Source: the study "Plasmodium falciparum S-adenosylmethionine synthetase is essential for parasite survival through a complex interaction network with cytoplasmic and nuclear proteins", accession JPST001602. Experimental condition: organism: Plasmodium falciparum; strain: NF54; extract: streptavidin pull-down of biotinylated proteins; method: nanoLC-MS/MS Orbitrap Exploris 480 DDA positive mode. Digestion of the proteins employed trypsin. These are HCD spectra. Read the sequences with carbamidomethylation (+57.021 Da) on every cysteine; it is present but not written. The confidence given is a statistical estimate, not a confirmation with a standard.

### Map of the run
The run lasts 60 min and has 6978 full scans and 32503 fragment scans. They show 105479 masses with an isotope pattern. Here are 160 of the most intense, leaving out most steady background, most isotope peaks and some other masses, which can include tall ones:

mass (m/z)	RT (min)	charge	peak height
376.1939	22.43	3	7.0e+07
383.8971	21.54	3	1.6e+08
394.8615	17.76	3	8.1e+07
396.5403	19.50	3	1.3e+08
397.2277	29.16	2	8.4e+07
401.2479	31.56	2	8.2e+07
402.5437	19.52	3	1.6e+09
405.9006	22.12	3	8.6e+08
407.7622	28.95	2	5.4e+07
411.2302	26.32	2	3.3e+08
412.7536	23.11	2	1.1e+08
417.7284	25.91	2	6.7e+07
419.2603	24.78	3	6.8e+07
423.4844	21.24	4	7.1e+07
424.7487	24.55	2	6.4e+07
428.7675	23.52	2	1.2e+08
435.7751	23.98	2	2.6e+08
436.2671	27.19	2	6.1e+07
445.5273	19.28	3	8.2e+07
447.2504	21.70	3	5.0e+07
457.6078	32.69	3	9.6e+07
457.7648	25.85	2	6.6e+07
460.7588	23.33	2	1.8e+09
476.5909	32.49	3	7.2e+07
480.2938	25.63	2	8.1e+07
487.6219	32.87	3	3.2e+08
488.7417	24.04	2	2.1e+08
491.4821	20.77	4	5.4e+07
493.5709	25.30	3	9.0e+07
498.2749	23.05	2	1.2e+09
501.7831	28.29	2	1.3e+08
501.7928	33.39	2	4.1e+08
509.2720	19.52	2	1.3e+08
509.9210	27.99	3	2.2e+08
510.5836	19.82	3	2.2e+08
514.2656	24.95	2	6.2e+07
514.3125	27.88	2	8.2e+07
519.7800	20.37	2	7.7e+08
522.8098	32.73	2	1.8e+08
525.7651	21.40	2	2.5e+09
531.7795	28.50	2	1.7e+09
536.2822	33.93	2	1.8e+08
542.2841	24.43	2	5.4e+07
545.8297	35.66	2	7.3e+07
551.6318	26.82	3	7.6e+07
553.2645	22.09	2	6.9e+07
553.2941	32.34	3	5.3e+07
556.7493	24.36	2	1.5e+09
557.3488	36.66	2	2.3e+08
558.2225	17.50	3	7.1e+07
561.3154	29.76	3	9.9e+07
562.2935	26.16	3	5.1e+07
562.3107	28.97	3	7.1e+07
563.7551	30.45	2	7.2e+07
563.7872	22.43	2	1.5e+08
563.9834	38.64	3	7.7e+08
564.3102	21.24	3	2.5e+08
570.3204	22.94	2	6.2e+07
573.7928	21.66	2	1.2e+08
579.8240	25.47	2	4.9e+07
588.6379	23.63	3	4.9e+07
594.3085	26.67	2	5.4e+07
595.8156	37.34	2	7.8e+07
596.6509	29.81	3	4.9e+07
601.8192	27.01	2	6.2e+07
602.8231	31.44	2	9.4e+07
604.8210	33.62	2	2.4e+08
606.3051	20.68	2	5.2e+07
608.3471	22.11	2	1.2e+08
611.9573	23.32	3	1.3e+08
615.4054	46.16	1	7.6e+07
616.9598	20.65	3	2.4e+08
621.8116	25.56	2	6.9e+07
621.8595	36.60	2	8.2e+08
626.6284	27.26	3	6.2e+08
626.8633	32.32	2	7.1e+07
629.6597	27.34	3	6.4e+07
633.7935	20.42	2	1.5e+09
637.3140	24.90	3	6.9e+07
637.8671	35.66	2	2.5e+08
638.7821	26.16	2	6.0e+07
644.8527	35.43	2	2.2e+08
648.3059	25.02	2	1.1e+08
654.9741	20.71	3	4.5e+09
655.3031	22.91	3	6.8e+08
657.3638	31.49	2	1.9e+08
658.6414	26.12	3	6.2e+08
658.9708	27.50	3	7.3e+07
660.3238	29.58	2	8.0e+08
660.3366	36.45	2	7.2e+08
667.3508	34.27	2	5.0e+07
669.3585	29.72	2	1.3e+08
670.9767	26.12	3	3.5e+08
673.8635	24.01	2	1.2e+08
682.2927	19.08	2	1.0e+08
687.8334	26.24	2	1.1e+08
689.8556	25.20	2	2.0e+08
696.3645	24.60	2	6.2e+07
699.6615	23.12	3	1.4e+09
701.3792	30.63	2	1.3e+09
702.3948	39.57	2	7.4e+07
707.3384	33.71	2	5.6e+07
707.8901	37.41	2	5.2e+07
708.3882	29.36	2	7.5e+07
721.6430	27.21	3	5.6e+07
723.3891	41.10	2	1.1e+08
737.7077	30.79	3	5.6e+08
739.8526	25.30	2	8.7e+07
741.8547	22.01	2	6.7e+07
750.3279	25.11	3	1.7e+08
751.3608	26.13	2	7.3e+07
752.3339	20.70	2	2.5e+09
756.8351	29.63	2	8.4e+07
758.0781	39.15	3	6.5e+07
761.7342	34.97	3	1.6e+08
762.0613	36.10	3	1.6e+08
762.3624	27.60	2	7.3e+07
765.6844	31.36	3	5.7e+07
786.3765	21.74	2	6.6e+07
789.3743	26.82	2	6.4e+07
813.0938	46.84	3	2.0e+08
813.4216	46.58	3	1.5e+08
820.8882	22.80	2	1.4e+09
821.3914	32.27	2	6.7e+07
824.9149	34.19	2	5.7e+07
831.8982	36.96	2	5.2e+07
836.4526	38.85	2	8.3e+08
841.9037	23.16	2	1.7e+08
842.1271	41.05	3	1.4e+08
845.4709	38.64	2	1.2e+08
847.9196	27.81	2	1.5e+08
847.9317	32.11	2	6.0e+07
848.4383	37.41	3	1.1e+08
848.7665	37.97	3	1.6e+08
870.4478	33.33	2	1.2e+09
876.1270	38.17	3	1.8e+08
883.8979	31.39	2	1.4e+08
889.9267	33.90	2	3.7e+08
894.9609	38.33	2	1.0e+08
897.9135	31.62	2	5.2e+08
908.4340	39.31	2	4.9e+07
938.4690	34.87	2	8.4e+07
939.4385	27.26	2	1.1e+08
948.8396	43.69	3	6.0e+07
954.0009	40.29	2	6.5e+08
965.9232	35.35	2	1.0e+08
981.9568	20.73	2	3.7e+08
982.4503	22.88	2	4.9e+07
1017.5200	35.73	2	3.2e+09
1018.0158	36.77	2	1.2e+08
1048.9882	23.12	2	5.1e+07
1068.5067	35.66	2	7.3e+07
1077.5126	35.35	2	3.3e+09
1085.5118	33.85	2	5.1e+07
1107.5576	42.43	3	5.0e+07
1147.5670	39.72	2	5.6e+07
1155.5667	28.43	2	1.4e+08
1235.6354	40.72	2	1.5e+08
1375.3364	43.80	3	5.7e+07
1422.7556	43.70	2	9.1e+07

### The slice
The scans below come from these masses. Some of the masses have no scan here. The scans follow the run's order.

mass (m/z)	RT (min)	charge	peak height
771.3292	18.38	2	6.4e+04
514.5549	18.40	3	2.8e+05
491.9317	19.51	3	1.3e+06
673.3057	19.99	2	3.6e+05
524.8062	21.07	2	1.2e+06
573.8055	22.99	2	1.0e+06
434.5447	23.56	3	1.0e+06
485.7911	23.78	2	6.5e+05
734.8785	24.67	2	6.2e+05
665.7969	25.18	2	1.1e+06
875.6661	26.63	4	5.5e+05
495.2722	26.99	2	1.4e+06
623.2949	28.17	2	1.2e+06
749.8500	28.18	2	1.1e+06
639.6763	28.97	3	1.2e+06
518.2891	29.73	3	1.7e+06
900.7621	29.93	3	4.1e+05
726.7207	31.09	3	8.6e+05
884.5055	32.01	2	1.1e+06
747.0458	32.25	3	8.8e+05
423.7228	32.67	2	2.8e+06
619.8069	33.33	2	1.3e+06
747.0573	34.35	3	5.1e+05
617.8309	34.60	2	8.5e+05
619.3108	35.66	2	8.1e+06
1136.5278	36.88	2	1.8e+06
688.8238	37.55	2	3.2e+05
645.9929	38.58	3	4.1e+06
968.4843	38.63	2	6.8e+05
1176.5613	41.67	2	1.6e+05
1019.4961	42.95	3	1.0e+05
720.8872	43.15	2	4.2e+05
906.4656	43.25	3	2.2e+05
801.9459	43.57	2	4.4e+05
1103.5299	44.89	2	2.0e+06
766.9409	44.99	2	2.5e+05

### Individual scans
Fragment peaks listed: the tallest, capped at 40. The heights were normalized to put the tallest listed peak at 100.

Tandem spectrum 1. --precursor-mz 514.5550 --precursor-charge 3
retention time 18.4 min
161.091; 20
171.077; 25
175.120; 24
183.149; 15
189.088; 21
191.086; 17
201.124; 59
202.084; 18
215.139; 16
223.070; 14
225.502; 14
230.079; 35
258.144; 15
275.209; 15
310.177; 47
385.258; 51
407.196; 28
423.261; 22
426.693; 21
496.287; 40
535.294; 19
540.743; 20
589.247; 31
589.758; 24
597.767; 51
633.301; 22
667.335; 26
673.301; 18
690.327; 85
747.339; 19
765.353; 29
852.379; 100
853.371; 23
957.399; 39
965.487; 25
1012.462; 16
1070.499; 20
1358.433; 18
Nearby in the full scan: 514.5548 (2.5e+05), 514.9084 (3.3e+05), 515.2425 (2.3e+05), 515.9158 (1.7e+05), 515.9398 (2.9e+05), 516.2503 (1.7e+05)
Ion assignments:
ion	m/z
y3 +MEK	407.196
y4 +K	535.294
y6 +DD	765.353
y7 +S	852.379
y7²⁺	426.693
y9²⁺ +DL	540.743
y10²⁺ +N	597.767
y2-H2O	258.144
y5-NH3	633.301
y6-H2O	747.339
y10-NH3²⁺	589.247
a2	189.088
Sequences that fit: {"ESMNDLSDDKMEK": "secure"}

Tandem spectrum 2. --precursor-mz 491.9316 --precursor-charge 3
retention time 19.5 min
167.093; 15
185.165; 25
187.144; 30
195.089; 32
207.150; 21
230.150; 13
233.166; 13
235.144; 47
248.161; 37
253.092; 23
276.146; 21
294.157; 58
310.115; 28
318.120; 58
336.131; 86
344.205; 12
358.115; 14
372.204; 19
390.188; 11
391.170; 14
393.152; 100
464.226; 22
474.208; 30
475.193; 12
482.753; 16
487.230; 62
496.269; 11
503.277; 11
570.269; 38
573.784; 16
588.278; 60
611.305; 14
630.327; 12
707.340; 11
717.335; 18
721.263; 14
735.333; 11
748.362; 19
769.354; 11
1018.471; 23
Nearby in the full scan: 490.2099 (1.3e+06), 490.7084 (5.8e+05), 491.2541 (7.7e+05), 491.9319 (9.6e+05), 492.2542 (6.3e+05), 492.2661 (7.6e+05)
Ion assignments:
ion	m/z
y4	503.277
y8	1018.471
y9²⁺ +K	573.784
y10²⁺ +L	630.327
a2	187.144
Sequences that fit: {"LTLKEEQEINEK": "probable"}

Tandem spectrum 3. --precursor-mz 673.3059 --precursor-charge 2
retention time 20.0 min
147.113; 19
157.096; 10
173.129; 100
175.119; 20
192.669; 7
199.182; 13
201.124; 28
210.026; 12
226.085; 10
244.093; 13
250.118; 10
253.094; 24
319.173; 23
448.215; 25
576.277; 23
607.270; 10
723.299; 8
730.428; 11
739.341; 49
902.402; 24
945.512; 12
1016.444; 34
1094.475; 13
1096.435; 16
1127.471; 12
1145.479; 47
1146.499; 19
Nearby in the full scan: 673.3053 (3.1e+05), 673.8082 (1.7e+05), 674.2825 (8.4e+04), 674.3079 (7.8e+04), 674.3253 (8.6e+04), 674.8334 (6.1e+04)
Ion assignments:
ion	m/z
y1 +R	175.119
y3 +SG	319.173
y4 +E	448.215
y5 +Q	576.277
y6 +Y	739.341
y7 +Y	902.402
y8 +N	1016.444
y9 +E	1145.479
b2 +SI	201.124
b5 +ENY	607.270
y9-H2O	1127.471
a2	173.129
internal-EN	244.093
Sequences that fit: {"SIENYYQESGR": "secure"}

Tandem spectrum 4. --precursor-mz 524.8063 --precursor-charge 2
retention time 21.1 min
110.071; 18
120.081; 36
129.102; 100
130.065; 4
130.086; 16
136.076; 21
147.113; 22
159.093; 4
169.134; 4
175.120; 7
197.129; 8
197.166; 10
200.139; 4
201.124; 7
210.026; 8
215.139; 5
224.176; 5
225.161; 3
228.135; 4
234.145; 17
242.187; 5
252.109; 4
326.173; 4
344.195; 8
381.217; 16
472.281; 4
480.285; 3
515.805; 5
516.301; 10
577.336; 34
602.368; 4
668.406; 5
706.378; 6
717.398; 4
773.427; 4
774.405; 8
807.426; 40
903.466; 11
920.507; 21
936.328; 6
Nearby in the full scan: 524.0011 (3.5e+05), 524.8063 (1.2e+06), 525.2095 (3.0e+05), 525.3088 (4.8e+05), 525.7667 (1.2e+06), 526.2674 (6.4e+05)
Ion assignments:
ion	m/z
y1 +K	147.113
y2 +S	234.145
y3 +F	381.217
y4 +V	480.285
y5 +P	577.336
y6 +E	706.378
y7 +T	807.426
y8 +L	920.507
b2 +KL	242.187
b4 +TE	472.281
b6 +PV	668.406
y1-H2O	129.102
y1-NH3	130.086
b2-H2O	224.176
b2-NH3	225.161
prec-H2O²⁺	515.805
internal-PV-CO	169.134
internal-PV	197.129
internal-LT	215.139
internal-EPV	326.173
internal-PVF	344.195
imm. F	120.081
Sequences that fit: {"KLTEPVFSK": "secure"}

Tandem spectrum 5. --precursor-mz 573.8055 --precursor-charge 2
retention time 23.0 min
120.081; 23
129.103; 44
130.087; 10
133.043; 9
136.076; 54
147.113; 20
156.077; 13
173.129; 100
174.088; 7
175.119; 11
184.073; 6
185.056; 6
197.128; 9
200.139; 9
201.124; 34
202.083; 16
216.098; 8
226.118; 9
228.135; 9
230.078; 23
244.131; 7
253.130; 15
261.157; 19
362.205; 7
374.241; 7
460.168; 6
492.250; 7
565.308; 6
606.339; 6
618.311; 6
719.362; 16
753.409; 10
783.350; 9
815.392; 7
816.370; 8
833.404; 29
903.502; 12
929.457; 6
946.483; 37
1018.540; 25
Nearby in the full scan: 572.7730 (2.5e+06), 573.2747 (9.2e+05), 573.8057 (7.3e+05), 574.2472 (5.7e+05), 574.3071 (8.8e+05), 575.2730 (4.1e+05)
Ion assignments:
ion	m/z
y1 +K	147.113
y2 +N	261.157
y3 +I	374.241
y5 +DE	618.311
y6 +T	719.362
y7 +N	833.404
y8 +I	946.483
b2 +SI	201.124
y1-H2O	129.103
y1-NH3	130.087
y2-NH3	244.131
y7-H2O	815.392
y7-NH3	816.370
y8-NH3	929.457
a2	173.129
internal-IN-CO	200.139
internal-NT	216.098
internal-IN	228.135
internal-NTDE	460.168
Sequences that fit: {"SIINTDEINK": "secure"}

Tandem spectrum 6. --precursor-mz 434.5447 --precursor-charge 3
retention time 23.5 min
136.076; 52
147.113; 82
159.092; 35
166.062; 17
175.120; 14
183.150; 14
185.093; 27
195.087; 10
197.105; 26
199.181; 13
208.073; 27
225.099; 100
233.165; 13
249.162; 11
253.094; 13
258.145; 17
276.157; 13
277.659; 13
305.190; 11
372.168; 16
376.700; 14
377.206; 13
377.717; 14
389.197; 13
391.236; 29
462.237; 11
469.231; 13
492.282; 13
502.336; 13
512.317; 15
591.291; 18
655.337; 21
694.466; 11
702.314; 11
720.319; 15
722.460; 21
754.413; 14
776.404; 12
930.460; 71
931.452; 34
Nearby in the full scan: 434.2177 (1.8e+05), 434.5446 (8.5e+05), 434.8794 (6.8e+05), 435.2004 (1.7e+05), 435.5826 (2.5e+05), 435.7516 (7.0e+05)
Ion assignments:
ion	m/z
y1 +K	147.113
y2 +E	276.157
y3 +W	462.237
y5 +EE	720.319
y7 +PL	930.460
b3 +FSH	372.168
y2-H2O	258.145
y5-H2O	702.314
internal-PLEE	469.231
imm. W	159.092
Sequences that fit: {"FSHPLEEWEK": "secure"}

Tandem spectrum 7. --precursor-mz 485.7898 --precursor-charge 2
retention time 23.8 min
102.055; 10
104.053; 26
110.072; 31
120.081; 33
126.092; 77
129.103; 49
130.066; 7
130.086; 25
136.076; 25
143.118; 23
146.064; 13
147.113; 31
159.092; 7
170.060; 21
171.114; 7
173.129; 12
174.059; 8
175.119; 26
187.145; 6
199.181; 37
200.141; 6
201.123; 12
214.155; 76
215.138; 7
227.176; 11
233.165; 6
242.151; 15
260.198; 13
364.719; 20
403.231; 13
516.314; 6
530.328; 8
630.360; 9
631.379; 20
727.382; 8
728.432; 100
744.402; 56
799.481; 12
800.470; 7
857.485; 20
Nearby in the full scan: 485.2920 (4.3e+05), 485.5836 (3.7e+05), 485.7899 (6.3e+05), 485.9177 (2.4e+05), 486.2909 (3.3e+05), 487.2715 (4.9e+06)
Ion assignments:
ion	m/z
y1 +R	175.119
y3 +VE	403.231
y4 +I	516.314
y5 +N	630.360
y6 +N	744.402
y7 +L	857.485
b2 +IL	227.176
y6-NH3	727.382
a2	199.181
imm. E	102.055
Sequences that fit: {"ILNNIVER": "secure"}

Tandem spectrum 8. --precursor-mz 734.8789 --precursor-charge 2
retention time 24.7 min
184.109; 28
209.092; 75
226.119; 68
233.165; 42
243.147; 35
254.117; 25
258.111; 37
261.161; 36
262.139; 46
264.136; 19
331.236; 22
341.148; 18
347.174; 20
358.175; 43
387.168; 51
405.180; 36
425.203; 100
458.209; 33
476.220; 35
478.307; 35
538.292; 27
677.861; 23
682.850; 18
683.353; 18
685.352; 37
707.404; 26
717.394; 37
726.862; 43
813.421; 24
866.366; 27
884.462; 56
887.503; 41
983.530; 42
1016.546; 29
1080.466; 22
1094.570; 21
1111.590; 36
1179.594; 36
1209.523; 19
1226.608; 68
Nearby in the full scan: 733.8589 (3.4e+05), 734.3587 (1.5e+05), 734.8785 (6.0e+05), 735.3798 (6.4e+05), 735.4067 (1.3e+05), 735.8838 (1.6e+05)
Ion assignments:
ion	m/z
y2 +DK	262.139
y3 +Y	425.203
y4 +I	538.292
y5 +F	685.352
y6 +Q	813.421
y7 +A	884.462
y8 +V	983.530
y9 +Q	1111.590
y10 +D	1226.608
y11²⁺ +K	677.861
b2 +NK	243.147
b3 +D	358.175
y9-NH3	1094.570
b2-NH3	226.119
b3-NH3	341.148
internal-FI-CO	233.165
internal-FI	261.161
internal-AQF	347.174
Sequences that fit: {"NKDQVAQFIYDK": "secure"}

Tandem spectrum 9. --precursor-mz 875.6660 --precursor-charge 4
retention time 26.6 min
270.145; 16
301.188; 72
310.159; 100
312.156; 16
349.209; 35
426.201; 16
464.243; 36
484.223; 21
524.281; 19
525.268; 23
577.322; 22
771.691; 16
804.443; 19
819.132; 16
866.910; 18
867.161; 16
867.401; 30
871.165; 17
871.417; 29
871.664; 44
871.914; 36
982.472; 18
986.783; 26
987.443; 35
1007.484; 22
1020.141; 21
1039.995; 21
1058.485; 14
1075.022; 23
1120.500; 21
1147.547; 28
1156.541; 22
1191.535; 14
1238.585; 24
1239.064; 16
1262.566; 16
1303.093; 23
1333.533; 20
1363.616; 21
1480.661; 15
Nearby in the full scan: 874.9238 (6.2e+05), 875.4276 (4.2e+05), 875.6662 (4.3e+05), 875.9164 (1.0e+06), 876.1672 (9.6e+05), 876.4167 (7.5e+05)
Ion assignments: nothing assigned
Sequences that fit: no peptide assigned

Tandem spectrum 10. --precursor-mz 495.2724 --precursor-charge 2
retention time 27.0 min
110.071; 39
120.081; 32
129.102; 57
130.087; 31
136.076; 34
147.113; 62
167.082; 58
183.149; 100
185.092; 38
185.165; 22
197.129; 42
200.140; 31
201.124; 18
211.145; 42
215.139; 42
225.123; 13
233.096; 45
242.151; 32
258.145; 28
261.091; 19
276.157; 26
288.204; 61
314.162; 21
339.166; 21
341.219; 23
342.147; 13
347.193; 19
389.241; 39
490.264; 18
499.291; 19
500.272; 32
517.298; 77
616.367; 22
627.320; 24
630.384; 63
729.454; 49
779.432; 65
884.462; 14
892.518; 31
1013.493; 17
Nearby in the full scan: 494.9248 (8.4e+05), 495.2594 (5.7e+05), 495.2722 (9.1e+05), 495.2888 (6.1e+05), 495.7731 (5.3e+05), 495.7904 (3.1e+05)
Ion assignments:
ion	m/z
y1 +K	147.113
y2 +E	276.157
y3 +L	389.241
y4 +Q	517.298
y5 +I	630.384
y6 +V	729.454
b2 +EM	261.091
y1-H2O	129.102
y1-NH3	130.087
y2-H2O	258.145
y4-H2O	499.291
y4-NH3	500.272
b3-H2O	342.147
a2	233.096
internal-VIQ	341.219
Sequences that fit: {"EMVIQLEK": "secure"}

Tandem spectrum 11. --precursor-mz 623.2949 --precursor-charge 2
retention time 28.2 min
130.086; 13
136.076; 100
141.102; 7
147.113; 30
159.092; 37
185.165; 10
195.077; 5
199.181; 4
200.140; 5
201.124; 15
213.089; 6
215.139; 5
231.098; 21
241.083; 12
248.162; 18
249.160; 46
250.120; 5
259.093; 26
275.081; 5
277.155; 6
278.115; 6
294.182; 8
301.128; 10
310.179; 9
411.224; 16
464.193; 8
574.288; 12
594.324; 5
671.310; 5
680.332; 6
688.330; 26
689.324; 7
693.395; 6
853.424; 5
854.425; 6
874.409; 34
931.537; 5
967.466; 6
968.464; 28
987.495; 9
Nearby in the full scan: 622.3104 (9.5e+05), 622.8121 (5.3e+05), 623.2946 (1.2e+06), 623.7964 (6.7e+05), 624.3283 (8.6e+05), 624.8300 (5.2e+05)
Ion assignments:
ion	m/z
y1 +K	147.113
y2 +T	248.162
y3 +Y	411.224
y4 +Y	574.288
y5 +N	688.330
y6 +W	874.409
y7 +I	987.495
b2 +EE	259.093
y1-NH3	130.086
y5-NH3	671.310
b2-H2O	241.083
a2	231.098
internal-NY-CO	250.120
internal-NY	278.115
internal-WN	301.128
internal-WNY	464.193
imm. Y	136.076
imm. W	159.092
Sequences that fit: {"EEIWNYYTK": "secure"}
Further peaks fit a co-eluting peptide: YLNCVNSVFK, charge 2, m/z 622.31; its peaks: b2 277.155, y2 294.182, y5 594.324, y6 693.395, y7 853.424, y8 967.466

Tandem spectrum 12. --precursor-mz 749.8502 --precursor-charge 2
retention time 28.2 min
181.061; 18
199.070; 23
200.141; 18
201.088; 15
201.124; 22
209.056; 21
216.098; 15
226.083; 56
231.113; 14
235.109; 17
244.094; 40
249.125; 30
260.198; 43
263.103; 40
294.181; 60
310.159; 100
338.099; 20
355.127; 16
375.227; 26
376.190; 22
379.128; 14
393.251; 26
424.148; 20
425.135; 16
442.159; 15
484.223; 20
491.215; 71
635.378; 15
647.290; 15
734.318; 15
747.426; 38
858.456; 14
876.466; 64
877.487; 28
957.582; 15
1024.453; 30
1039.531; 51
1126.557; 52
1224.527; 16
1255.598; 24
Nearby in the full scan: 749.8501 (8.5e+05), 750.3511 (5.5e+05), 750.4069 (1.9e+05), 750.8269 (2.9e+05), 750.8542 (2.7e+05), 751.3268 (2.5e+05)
Ion assignments:
ion	m/z
y2 +FK	294.181
y3 +V	393.251
y4 +K[Biotin]	747.426
y5 +E	876.466
y6 +Y	1039.531
y7 +S	1126.557
y8 +E	1255.598
b2 +EN	244.094
y5-H2O	858.456
b2-H2O	226.083
b3-H2O	355.127
b4-H2O	442.159
a2	216.098
internal-EK[Biotin]	484.223
internal-YEK[Biotin]	647.290
internal-SYEK[Biotin]	734.318
Sequences that fit: {"ENESYEK[Biotin]VFK": "probable"}

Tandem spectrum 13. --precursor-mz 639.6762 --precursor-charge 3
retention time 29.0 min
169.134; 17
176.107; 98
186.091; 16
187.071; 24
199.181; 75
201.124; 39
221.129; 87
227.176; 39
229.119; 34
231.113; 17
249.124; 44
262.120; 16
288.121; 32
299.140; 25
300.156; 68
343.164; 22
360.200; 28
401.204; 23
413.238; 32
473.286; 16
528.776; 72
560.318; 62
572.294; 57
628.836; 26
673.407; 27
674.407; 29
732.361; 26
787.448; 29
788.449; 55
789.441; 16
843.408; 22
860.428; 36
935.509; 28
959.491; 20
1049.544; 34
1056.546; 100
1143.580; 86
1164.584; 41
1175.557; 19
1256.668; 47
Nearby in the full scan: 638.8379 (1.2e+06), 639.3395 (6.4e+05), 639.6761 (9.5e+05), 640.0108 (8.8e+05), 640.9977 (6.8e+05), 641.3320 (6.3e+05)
Ion assignments:
ion	m/z
y6	732.361
y7 +Q	860.428
y8 +V	959.491
y9 +P	1056.546
y9²⁺	528.776
y10 +S	1143.580
y10²⁺	572.294
y11 +I	1256.668
y11²⁺	628.836
b2 +FT	249.124
y7-NH3	843.408
b2-H2O	231.113
a2	221.129
internal-GE	187.071
internal-LI-CO	199.181
internal-IS	201.124
internal-LI	227.176
internal-TGE	288.121
internal-GEL	300.156
internal-TGEL	401.204
internal-GELI	413.238
Sequences that fit: {"FTGELIISPVQNDNNKK": "probable"}

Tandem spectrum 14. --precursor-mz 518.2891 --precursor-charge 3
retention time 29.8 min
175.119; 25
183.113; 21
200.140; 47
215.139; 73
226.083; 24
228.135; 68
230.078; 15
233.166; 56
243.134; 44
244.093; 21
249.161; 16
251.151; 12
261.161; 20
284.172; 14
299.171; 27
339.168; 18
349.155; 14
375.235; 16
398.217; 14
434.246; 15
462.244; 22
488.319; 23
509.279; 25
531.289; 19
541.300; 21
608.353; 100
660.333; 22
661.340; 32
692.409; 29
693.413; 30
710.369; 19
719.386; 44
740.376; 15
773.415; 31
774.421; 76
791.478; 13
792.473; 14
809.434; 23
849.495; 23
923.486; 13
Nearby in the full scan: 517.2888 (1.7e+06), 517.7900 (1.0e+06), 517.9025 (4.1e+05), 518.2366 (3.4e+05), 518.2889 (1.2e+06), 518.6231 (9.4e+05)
Ion assignments:
ion	m/z
y2 +HK	284.172
y3 +N	398.217
y5 +PI	608.353
y7 +IQ	849.495
b2 +LE	243.134
b5 +LNA	541.300
y6-NH3	719.386
a2	215.139
internal-LNA	299.171
internal-PINH	462.244
Sequences that fit: {"LELNAYIQPINHK": "secure"}

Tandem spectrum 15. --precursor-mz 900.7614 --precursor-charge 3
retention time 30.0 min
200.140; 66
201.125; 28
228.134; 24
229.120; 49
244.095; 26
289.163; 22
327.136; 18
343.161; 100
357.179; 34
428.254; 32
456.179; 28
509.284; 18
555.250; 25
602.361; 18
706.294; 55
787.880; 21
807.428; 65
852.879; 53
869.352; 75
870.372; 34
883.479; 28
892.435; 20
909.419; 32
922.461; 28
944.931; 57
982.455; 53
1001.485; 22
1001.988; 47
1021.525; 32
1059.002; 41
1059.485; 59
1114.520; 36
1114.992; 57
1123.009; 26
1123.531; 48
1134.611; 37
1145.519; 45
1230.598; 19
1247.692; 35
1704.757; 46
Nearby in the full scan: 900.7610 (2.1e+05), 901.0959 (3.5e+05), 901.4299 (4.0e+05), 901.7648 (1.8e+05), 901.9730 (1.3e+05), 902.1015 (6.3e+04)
Ion assignments:
ion	m/z
y2 +NR	289.163
y6	706.294
y7 +Y	869.352
y8 +I	982.455
y9 +Y	1145.519
y14	1704.757
y14²⁺	852.879
y15²⁺ +I	909.419
y16²⁺ +A	944.931
y17²⁺ +I	1001.485
y18²⁺ +D	1059.002
y19²⁺ +Q	1123.009
b2 +ID	229.120
b3 +N	343.161
y19-NH3²⁺	1114.520
a2	201.125
internal-NI-CO	200.140
internal-NI	228.134
internal-QD	244.095
internal-IQD	357.179
y17²⁺ M+1	1001.988
Sequences that fit: {"IDNIQDIAISDNDKYIYACGENR": "secure"}
Further peaks fit a co-eluting peptide: YYEVILVDPNHNAVR, charge 2, m/z 901.47; its peaks: b2 327.136, b3 456.179, b4 555.250, y7 807.428, y8 922.461, y9 1021.525, y10 1134.611, y11 1247.692

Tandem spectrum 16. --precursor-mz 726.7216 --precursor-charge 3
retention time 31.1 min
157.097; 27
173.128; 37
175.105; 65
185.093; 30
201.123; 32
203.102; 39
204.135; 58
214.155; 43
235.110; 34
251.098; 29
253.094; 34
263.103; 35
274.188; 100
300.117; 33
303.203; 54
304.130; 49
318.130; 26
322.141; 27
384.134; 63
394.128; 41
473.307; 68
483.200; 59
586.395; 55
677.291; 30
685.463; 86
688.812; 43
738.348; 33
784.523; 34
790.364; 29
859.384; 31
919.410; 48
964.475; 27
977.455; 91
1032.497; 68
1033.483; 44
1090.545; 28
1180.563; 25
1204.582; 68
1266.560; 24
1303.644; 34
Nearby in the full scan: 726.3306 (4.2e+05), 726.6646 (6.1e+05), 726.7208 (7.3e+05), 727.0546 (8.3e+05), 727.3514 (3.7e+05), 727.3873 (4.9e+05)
Ion assignments:
ion	m/z
y2 +GK	204.135
y3 +V	303.203
y5 +GI	473.307
y6 +I	586.395
y7 +V	685.463
y8 +V	784.523
b11	1266.560
b12-H2O²⁺	688.812
b13-H2O²⁺	738.348
a2	214.155
Sequences that fit: {"QLADRYESSSEQVVIGIVGK": "probable"}
Further peaks fit a co-eluting peptide: TTDYDFMVNISEEDKDVR, charge 3, m/z 726.33; its peaks: b2 203.102, y2 274.188, b3 318.130, y8 977.455, y9 1090.545, y10 1204.582, y11 1303.644

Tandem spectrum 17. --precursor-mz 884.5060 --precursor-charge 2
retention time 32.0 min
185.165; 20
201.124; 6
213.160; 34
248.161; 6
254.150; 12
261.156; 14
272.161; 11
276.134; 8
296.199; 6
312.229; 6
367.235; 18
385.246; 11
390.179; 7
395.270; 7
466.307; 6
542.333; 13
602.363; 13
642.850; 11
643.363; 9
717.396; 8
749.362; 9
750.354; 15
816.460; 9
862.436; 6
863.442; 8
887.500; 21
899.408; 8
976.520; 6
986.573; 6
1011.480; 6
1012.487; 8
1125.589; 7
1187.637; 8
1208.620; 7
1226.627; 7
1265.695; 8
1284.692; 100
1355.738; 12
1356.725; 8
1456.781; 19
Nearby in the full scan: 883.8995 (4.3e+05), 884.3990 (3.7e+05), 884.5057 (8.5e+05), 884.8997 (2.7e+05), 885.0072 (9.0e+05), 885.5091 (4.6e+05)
Ion assignments:
ion	m/z
y5	602.363
y6 +D	717.396
y7 +V	816.460
y8 +A	887.500
y9 +V	986.573
y11 +SN	1187.637
y12 +P	1284.692
y12²⁺	642.850
y13 +A	1355.738
y14 +T	1456.781
b2 +VL	213.160
b3 +V	312.229
b4-H2O	395.270
b5-H2O	466.307
a2	185.165
internal-VT	201.124
internal-VTA-H2O	254.150
internal-VTA	272.161
internal-LVTA	385.246
Sequences that fit: {"VLVTAPSNVAVDQLSVR": "secure"}

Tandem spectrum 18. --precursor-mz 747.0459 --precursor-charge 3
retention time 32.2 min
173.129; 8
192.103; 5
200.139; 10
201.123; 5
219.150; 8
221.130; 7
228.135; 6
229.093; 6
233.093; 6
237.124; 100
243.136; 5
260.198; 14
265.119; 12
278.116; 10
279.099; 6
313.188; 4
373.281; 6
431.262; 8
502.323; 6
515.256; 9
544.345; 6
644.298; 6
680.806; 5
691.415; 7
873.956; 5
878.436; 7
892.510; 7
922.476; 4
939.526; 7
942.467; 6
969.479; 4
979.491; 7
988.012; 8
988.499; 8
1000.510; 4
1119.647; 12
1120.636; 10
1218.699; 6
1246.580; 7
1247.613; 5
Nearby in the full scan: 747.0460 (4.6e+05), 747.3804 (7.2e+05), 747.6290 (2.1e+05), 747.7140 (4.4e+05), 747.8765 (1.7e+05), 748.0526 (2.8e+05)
Ion assignments:
ion	m/z
y2 +IK	260.198
y3 +I	373.281
y4 +E	502.323
y7 +YNI	892.510
y9 +NL	1119.647
y10 +V	1218.699
y14²⁺	873.956
y16²⁺ +NN	988.012
b2 +TY	265.119
y15-NH3²⁺	922.476
y16-NH3²⁺	979.491
a2	237.124
internal-NL-CO	200.139
internal-NL	228.135
internal-NN	229.093
internal-IE	243.136
internal-YN	278.116
Sequences that fit: {"TYNNYNNHVNLYNIEIIK": "probable"}

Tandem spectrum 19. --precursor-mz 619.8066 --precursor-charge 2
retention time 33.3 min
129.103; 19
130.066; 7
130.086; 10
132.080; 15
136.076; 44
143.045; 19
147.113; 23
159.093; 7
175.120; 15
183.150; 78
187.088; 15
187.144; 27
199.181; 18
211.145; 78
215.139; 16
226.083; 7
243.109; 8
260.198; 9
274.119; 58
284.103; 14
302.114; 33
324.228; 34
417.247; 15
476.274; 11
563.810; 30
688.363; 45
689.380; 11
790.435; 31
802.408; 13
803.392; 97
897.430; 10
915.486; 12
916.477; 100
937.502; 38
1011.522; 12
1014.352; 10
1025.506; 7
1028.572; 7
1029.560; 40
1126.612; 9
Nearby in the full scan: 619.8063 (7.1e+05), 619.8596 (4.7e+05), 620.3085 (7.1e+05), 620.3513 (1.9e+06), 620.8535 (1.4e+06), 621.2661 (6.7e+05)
Ion assignments:
ion	m/z
y1 +K	147.113
y2 +I	260.198
y4 +DT	476.274
y6 +NV	689.380
y7 +T	790.435
y8 +F	937.502
b2 +DW	302.114
y1-H2O	129.103
y1-NH3	130.086
b2-H2O	284.103
a2	274.119
imm. W	159.093
Sequences that fit: {"DWFTNVDTIK": "secure"}
Further peaks fit a co-eluting peptide: LPIINGVDLER, charge 2, m/z 619.86; its peaks: y1 175.120, b2 211.145, b3 324.228, y3 417.247, y6 688.363, y7 802.408, y9 1028.572

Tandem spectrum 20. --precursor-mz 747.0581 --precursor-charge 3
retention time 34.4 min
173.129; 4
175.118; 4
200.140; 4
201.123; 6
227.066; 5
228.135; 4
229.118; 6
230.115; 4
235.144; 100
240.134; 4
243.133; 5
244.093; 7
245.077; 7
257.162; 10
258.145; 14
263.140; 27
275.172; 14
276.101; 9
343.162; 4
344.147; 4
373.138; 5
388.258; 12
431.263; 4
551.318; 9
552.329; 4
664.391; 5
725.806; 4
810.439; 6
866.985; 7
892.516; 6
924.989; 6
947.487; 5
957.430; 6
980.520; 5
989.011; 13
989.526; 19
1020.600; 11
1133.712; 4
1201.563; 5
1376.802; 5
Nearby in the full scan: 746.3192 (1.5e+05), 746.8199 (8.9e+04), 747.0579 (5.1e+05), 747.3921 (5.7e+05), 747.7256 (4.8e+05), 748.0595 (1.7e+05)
Ion assignments:
ion	m/z
y2 +QK	275.172
y3 +I	388.258
y4 +Y	551.318
y5 +L	664.391
y7 +DI	892.516
y8 +K	1020.600
y9 +I	1133.712
y11 +EN	1376.802
y13²⁺ +NE	810.439
y14²⁺ +I	866.985
y16²⁺ +ED	989.011
b2 +YV	263.140
y2-H2O	257.162
y2-NH3	258.145
a2	235.144
internal-IN-CO	200.140
internal-VE-CO	201.123
internal-ED-H2O	227.066
internal-IN	228.135
internal-VE	229.118
internal-NE	244.093
internal-ED	245.077
internal-DIN	343.162
internal-VED	344.147
internal-NEE	373.138
Sequences that fit: {"YVEDINEENIKDILYIQK": "secure"}

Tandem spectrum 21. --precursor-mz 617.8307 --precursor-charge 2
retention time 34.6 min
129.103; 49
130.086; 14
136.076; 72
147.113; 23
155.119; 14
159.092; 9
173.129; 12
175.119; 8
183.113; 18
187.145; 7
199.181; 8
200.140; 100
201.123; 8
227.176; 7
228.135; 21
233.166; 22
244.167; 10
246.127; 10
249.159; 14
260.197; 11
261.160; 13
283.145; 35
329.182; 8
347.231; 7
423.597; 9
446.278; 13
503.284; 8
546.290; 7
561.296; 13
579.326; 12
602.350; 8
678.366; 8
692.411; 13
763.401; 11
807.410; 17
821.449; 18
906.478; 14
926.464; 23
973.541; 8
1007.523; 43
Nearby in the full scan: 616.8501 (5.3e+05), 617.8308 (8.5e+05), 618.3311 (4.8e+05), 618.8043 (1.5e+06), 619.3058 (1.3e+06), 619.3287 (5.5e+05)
Ion assignments:
ion	m/z
y1 +K	147.113
y2 +L	260.197
y3 +W	446.278
y5 +TM	678.366
y6 +E	807.410
y7 +V	906.478
y8 +T	1007.523
b2 +NI	228.135
b3 +T	329.182
y1-H2O	129.103
y1-NH3	130.086
a2	200.140
imm. W	159.092
Sequences that fit: {"NITVETMWLK": "secure"}

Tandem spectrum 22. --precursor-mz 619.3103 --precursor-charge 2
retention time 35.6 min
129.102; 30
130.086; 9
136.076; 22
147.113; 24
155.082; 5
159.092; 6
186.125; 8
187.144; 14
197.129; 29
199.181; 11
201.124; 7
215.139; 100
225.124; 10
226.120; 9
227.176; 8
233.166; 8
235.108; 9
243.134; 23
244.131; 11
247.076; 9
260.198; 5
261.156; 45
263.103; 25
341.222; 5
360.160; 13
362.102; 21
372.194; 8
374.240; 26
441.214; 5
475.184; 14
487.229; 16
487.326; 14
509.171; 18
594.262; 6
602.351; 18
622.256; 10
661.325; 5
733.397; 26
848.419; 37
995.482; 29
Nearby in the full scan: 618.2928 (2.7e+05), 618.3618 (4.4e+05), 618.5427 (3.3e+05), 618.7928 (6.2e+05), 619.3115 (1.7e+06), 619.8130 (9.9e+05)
Ion assignments:
ion	m/z
y1 +K	147.113
y2 +N	261.156
y3 +I	374.240
y4 +I	487.326
y5 +D	602.351
y6 +M	733.397
y7 +D	848.419
y8 +F	995.482
b2 +EL	243.134
y1-H2O	129.102
y1-NH3	130.086
y2-NH3	244.131
b2-H2O	225.124
b3-H2O	372.194
a2	215.139
internal-II-CO	199.181
internal-II	227.176
internal-FD-CO	235.108
internal-DM	247.076
internal-FD	263.103
internal-IIN	341.222
internal-MDI	360.160
internal-DMD	362.102
internal-DMDI	475.184
internal-FDMD	509.171
Sequences that fit: {"ELFDMDIINK": "secure"}

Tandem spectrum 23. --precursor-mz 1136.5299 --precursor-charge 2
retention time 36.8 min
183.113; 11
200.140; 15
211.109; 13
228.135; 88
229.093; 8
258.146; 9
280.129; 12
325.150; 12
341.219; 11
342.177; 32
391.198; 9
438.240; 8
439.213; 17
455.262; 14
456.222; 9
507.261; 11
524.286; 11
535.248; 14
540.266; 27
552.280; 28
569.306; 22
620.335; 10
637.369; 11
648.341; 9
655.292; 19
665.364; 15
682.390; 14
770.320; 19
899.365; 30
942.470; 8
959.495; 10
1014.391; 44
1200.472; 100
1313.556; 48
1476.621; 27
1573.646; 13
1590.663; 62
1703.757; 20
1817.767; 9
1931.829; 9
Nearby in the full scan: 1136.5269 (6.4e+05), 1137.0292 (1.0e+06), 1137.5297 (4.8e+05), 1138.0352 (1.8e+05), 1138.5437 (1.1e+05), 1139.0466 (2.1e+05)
Ion assignments:
ion	m/z
y4	540.266
y5 +D	655.292
y6 +D	770.320
y7 +E	899.365
y8 +D	1014.391
y9 +W	1200.472
y10 +I	1313.556
y11 +Y	1476.621
y12 +N	1590.663
y13 +I	1703.757
y15 +NN	1931.829
b2 +LN	228.135
b3 +L	341.219
b4 +N	455.262
b5 +N	569.306
b6 +I	682.390
b8 +NY	959.495
y2-H2O	258.146
y12-NH3	1573.646
b2-NH3	211.109
b4-NH3	438.240
b5-NH3	552.280
b6-NH3	665.364
b8-NH3	942.470
a2	200.140
internal-NN	229.093
internal-NLN	342.177
internal-INY	391.198
internal-NLNN	456.222
Sequences that fit: {"LNLNNINYIWDEDDTYEK": "secure"}

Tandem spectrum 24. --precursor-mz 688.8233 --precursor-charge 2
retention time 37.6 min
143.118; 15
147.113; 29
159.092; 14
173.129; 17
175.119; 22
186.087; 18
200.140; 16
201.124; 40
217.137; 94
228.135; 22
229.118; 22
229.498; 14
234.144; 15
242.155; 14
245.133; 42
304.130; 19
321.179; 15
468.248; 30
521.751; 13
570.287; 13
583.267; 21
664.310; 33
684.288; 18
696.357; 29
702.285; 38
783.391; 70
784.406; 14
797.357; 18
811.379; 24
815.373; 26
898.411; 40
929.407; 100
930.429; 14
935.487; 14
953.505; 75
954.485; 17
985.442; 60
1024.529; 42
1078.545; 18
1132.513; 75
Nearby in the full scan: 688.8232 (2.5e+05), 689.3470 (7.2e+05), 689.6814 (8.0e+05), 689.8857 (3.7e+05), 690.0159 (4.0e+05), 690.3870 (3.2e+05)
Ion assignments:
ion	m/z
y1 +R	175.119
y5	664.310
y6 +F	811.379
y7 +S	898.411
y8 +S	985.442
y9 +F	1132.513
b2 +ML	245.133
a2	217.137
Sequences that fit: {"MLFSSFLESCR": "secure"}
Further peaks fit a co-eluting peptide: FDHTNSLNIAGLSLDFSSK, charge 3, m/z 689.35; its peaks: y1 147.113, y2 234.144, y3 321.179, y4 468.248, y6 696.357, b6 702.285, y7 783.391, b7 815.373, y10 1024.529

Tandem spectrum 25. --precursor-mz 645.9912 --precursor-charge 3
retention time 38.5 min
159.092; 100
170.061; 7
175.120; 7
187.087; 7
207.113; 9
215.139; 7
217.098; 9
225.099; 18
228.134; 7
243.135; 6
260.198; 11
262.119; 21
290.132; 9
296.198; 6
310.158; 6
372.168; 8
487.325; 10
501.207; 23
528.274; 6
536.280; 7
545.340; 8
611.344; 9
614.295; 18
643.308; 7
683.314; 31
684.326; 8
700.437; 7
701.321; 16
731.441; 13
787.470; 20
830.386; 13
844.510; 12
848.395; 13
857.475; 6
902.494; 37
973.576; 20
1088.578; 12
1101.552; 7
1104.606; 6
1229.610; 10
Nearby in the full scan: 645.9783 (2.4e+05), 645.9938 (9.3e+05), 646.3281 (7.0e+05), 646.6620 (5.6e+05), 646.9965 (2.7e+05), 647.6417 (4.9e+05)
Ion assignments:
ion	m/z
y2 +IK	260.198
y4 +NL	487.325
y6 +NV	700.437
y7 +S	787.470
y8 +D	902.494
y9 +W	1088.578
b2 +HS	225.099
b3 +F	372.168
b4 +E	501.207
b5 +I	614.295
b6 +S	701.321
b7 +F	848.395
y9-NH3²⁺	536.280
b6-H2O	683.314
b7-H2O	830.386
internal-EI-CO	215.139
internal-NL	228.134
internal-EI	243.135
imm. W	159.092
Sequences that fit: {"HSFEISFWDSNVNLIK": "secure"}
Further peaks fit a co-eluting peptide: FNIATCGADEFVHLWR, charge 3, m/z 645.98; its peaks: y1 175.120, b2 262.119, y4 611.344, y6 857.475, y8 1101.552, y10 1229.610

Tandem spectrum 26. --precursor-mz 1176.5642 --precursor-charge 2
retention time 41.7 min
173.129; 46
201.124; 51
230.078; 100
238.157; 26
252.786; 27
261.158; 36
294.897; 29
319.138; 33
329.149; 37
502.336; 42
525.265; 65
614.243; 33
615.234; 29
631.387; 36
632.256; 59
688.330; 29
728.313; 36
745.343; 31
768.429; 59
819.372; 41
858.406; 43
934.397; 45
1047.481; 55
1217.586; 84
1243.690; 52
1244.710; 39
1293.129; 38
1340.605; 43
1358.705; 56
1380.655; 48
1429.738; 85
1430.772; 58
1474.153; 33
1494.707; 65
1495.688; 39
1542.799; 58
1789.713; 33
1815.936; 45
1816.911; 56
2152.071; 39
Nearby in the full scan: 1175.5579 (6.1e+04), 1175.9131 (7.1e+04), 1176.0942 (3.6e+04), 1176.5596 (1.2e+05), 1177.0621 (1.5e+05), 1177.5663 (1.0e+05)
Ion assignments:
ion	m/z
y2 +NK	261.158
y4 +TY	525.265
y5 +Y	688.330
y6 +M	819.372
y7 +D	934.397
y8 +I	1047.481
y10 +GI	1217.586
y11 +Y	1380.655
y12 +N	1494.707
b2 +NN[Deamidated]	230.078
b3 +V	329.149
b6 +SSE	632.256
b7 +I	745.343
b8 +I	858.406
b6-H2O	614.243
b6-NH3	615.234
b7-NH3	728.313
Sequences that fit: {"NN[Deamidated]VSSEIINYGIIDMYTYNK": "uncertain", "N[Deamidated]NVSSEIINYGIIDMYTYNK": "uncertain"}

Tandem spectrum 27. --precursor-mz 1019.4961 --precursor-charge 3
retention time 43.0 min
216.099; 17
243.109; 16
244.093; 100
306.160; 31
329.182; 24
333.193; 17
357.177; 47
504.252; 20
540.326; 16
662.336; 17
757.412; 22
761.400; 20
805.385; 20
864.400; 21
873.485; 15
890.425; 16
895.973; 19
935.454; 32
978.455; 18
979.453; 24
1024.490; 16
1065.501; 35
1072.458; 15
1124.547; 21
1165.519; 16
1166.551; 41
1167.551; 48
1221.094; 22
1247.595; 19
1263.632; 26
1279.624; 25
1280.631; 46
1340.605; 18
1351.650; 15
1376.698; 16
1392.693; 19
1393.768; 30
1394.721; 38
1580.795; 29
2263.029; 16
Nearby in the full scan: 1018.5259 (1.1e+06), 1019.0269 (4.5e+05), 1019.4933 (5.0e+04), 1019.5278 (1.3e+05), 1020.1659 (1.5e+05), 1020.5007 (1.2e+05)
Ion assignments:
ion	m/z
y2 +MR	306.160
y5 +IQD	662.336
y6 +V	761.400
y9 +TFD	1124.547
b2 +DQ	244.093
b3 +L	357.177
b4 +F	504.252
b11-H2O	1263.632
a2	216.099
a3	329.182
Sequences that fit: {"DQLFISPIEHTTSFTNTTFDVIQDMR": "probable"}

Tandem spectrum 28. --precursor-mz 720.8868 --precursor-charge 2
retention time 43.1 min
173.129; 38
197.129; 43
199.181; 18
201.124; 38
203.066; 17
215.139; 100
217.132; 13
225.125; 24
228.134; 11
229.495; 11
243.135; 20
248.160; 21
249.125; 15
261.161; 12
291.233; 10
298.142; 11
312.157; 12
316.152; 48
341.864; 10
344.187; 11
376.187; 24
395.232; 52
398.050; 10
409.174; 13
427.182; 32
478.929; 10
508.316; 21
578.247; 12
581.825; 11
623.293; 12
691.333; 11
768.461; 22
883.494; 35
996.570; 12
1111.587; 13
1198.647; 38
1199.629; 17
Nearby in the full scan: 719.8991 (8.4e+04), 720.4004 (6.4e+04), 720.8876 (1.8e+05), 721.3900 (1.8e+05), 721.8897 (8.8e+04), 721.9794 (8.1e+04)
Ion assignments:
ion	m/z
y2 +TK	248.160
y3 +F	395.232
y4 +I	508.316
y6 +FL	768.461
y7 +D	883.494
y8 +I	996.570
y9 +D	1111.587
y10 +S	1198.647
b2 +EL	243.135
b2-H2O	225.125
b3-H2O	312.157
b4-H2O	427.182
a2	215.139
internal-LS-CO	173.129
internal-LS	201.124
internal-SD	203.066
internal-FT	249.125
internal-FL	261.161
internal-LSD-H2O	298.142
internal-LSD	316.152
internal-IDF	376.187
Sequences that fit: {"ELSDIDFLIFTK": "secure"}

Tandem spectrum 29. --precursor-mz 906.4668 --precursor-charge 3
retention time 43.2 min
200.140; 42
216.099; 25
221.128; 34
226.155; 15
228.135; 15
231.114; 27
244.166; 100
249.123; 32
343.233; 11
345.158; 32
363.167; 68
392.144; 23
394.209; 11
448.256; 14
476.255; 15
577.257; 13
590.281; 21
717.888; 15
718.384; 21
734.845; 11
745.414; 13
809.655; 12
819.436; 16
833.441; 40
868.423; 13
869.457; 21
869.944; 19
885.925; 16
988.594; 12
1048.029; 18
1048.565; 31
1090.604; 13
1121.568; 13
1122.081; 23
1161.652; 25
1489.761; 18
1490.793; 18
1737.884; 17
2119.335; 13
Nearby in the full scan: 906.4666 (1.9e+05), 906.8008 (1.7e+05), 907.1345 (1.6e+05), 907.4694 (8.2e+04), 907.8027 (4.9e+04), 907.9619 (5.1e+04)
Ion assignments:
ion	m/z
y2 +PK	244.166
y3 +V	343.233
y7	833.441
y9 +SK	1048.565
y10 +L	1161.652
y15	1737.884
y15²⁺	869.457
y18²⁺ +DEI	1048.029
y19²⁺ +F	1121.568
b2 +FT	249.123
b3 +N	363.167
b4 +I	476.255
y2-H2O	226.155
y6-H2O	718.384
b2-H2O	231.114
b3-H2O	345.158
a2	221.128
a4	448.256
internal-NI-CO	200.140
internal-TN	216.099
internal-NI	228.135
internal-FDE	392.144
internal-PTYEV	590.281
Sequences that fit: {"FTNIFDEITFDNVLSKPTYEVPK": "secure"}

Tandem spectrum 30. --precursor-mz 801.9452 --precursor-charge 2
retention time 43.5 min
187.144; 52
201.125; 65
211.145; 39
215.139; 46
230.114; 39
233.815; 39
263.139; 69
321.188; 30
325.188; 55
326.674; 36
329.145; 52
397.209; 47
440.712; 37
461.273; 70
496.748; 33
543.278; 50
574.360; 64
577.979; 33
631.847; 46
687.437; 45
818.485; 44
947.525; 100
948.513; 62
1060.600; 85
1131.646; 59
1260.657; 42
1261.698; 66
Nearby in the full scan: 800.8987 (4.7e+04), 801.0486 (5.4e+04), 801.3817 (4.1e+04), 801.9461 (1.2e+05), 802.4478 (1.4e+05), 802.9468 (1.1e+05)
Ion assignments:
ion	m/z
y4	461.273
y5 +L	574.360
y6 +I	687.437
y7 +M	818.485
y8 +E	947.525
y9 +I	1060.600
y10 +A	1131.646
b2 +IT	215.139
b5 +QEA	543.278
b3-H2O	325.188
a2	187.144
internal-LS	201.125
internal-TQ	230.114
internal-QEA	329.145
Sequences that fit: {"ITQEAIEMILSNIK": "secure"}

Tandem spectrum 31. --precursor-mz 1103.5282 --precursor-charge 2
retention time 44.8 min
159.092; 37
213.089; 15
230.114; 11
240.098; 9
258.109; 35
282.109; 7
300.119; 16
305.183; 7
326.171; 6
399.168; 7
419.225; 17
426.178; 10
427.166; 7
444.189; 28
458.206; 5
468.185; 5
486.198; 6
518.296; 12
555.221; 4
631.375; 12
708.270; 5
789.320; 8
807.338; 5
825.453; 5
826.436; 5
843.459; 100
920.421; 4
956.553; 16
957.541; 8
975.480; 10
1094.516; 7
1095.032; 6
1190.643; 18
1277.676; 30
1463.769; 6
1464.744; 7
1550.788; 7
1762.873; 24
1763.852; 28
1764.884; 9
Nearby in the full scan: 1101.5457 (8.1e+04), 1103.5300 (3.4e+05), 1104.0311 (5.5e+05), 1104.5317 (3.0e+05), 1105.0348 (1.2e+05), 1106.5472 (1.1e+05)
Ion assignments:
ion	m/z
y3 +SAK	305.183
y4 +N	419.225
y5 +V	518.296
y6 +I	631.375
y8 +PD	843.459
y9 +I	956.553
y11 +SF	1190.643
y12 +S	1277.676
y13 +W	1463.769
y14 +S	1550.788
y16 +PD	1762.873
b2 +QE	258.109
b3 +W	444.189
y8-H2O	825.453
y8-NH3	826.436
b2-H2O	240.098
b3-H2O	426.178
b3-NH3	427.166
a2	230.114
prec-H2O²⁺	1094.516
internal-PD	213.089
internal-PDS-H2O	282.109
internal-PDS	300.119
internal-IPD	326.171
internal-WPD	399.168
internal-WPDS	486.198
imm. W	159.092
Sequences that fit: {"QEWPDSWSSFIPDIVNSAK": "secure"}

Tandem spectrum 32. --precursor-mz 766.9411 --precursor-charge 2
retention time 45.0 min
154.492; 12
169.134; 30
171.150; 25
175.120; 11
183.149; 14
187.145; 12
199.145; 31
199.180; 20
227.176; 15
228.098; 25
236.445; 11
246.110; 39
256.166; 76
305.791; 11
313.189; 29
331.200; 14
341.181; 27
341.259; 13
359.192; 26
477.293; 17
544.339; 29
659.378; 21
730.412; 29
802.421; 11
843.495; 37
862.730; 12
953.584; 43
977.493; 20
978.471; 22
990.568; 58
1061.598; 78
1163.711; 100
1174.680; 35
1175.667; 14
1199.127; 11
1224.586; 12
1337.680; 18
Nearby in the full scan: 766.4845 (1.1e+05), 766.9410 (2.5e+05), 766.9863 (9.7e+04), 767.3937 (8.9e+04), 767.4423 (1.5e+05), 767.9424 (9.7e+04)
Ion assignments:
ion	m/z
y5	544.339
y6 +D	659.378
y7 +A	730.412
y8 +L	843.495
y9 +F	990.568
y10 +A	1061.598
y11 +L	1174.680
b3 +SGT	246.110
b4 +I	359.192
b3-H2O	228.098
b4-H2O	341.181
a4	331.200
internal-IL-CO	199.180
internal-IL	227.176
Sequences that fit: {"SGTILAFLADNGIIK": "secure"}

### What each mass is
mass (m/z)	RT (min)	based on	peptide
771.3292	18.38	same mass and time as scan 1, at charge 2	ESMNDLSDDKMEK
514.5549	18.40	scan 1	ESMNDLSDDKMEK
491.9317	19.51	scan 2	LTLKEEQEINEK
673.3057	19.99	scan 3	SIENYYQESGR
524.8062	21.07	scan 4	KLTEPVFSK
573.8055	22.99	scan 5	SIINTDEINK
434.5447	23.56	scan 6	FSHPLEEWEK
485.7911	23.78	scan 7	ILNNIVER
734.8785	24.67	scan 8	NKDQVAQFIYDK
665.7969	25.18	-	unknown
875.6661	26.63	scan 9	unknown
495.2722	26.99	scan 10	EMVIQLEK
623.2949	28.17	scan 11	EEIWNYYTK
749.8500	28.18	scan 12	ENESYEK[Biotin]VFK
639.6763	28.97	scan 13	FTGELIISPVQNDNNKK
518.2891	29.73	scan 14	LELNAYIQPINHK
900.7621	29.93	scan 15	IDNIQDIAISDNDKYIYACGENR
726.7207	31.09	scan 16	QLADRYESSSEQVVIGIVGK
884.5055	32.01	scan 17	VLVTAPSNVAVDQLSVR
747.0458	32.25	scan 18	TYNNYNNHVNLYNIEIIK
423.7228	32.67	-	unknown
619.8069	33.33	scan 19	DWFTNVDTIK
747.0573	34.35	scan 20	YVEDINEENIKDILYIQK
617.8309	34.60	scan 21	NITVETMWLK
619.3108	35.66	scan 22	ELFDMDIINK
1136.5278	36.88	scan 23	LNLNNINYIWDEDDTYEK
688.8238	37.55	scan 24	MLFSSFLESCR
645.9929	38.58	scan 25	HSFEISFWDSNVNLIK
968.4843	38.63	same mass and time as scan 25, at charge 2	HSFEISFWDSNVNLIK
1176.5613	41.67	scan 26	NN[Deamidated]VSSEIINYGIIDMYTYNK (site uncertain)
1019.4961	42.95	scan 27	DQLFISPIEHTTSFTNTTFDVIQDMR
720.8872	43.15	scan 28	ELSDIDFLIFTK
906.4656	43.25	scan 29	FTNIFDEITFDNVLSKPTYEVPK
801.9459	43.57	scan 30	ITQEAIEMILSNIK
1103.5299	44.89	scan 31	QEWPDSWSSFIPDIVNSAK
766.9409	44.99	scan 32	SGTILAFLADNGIIK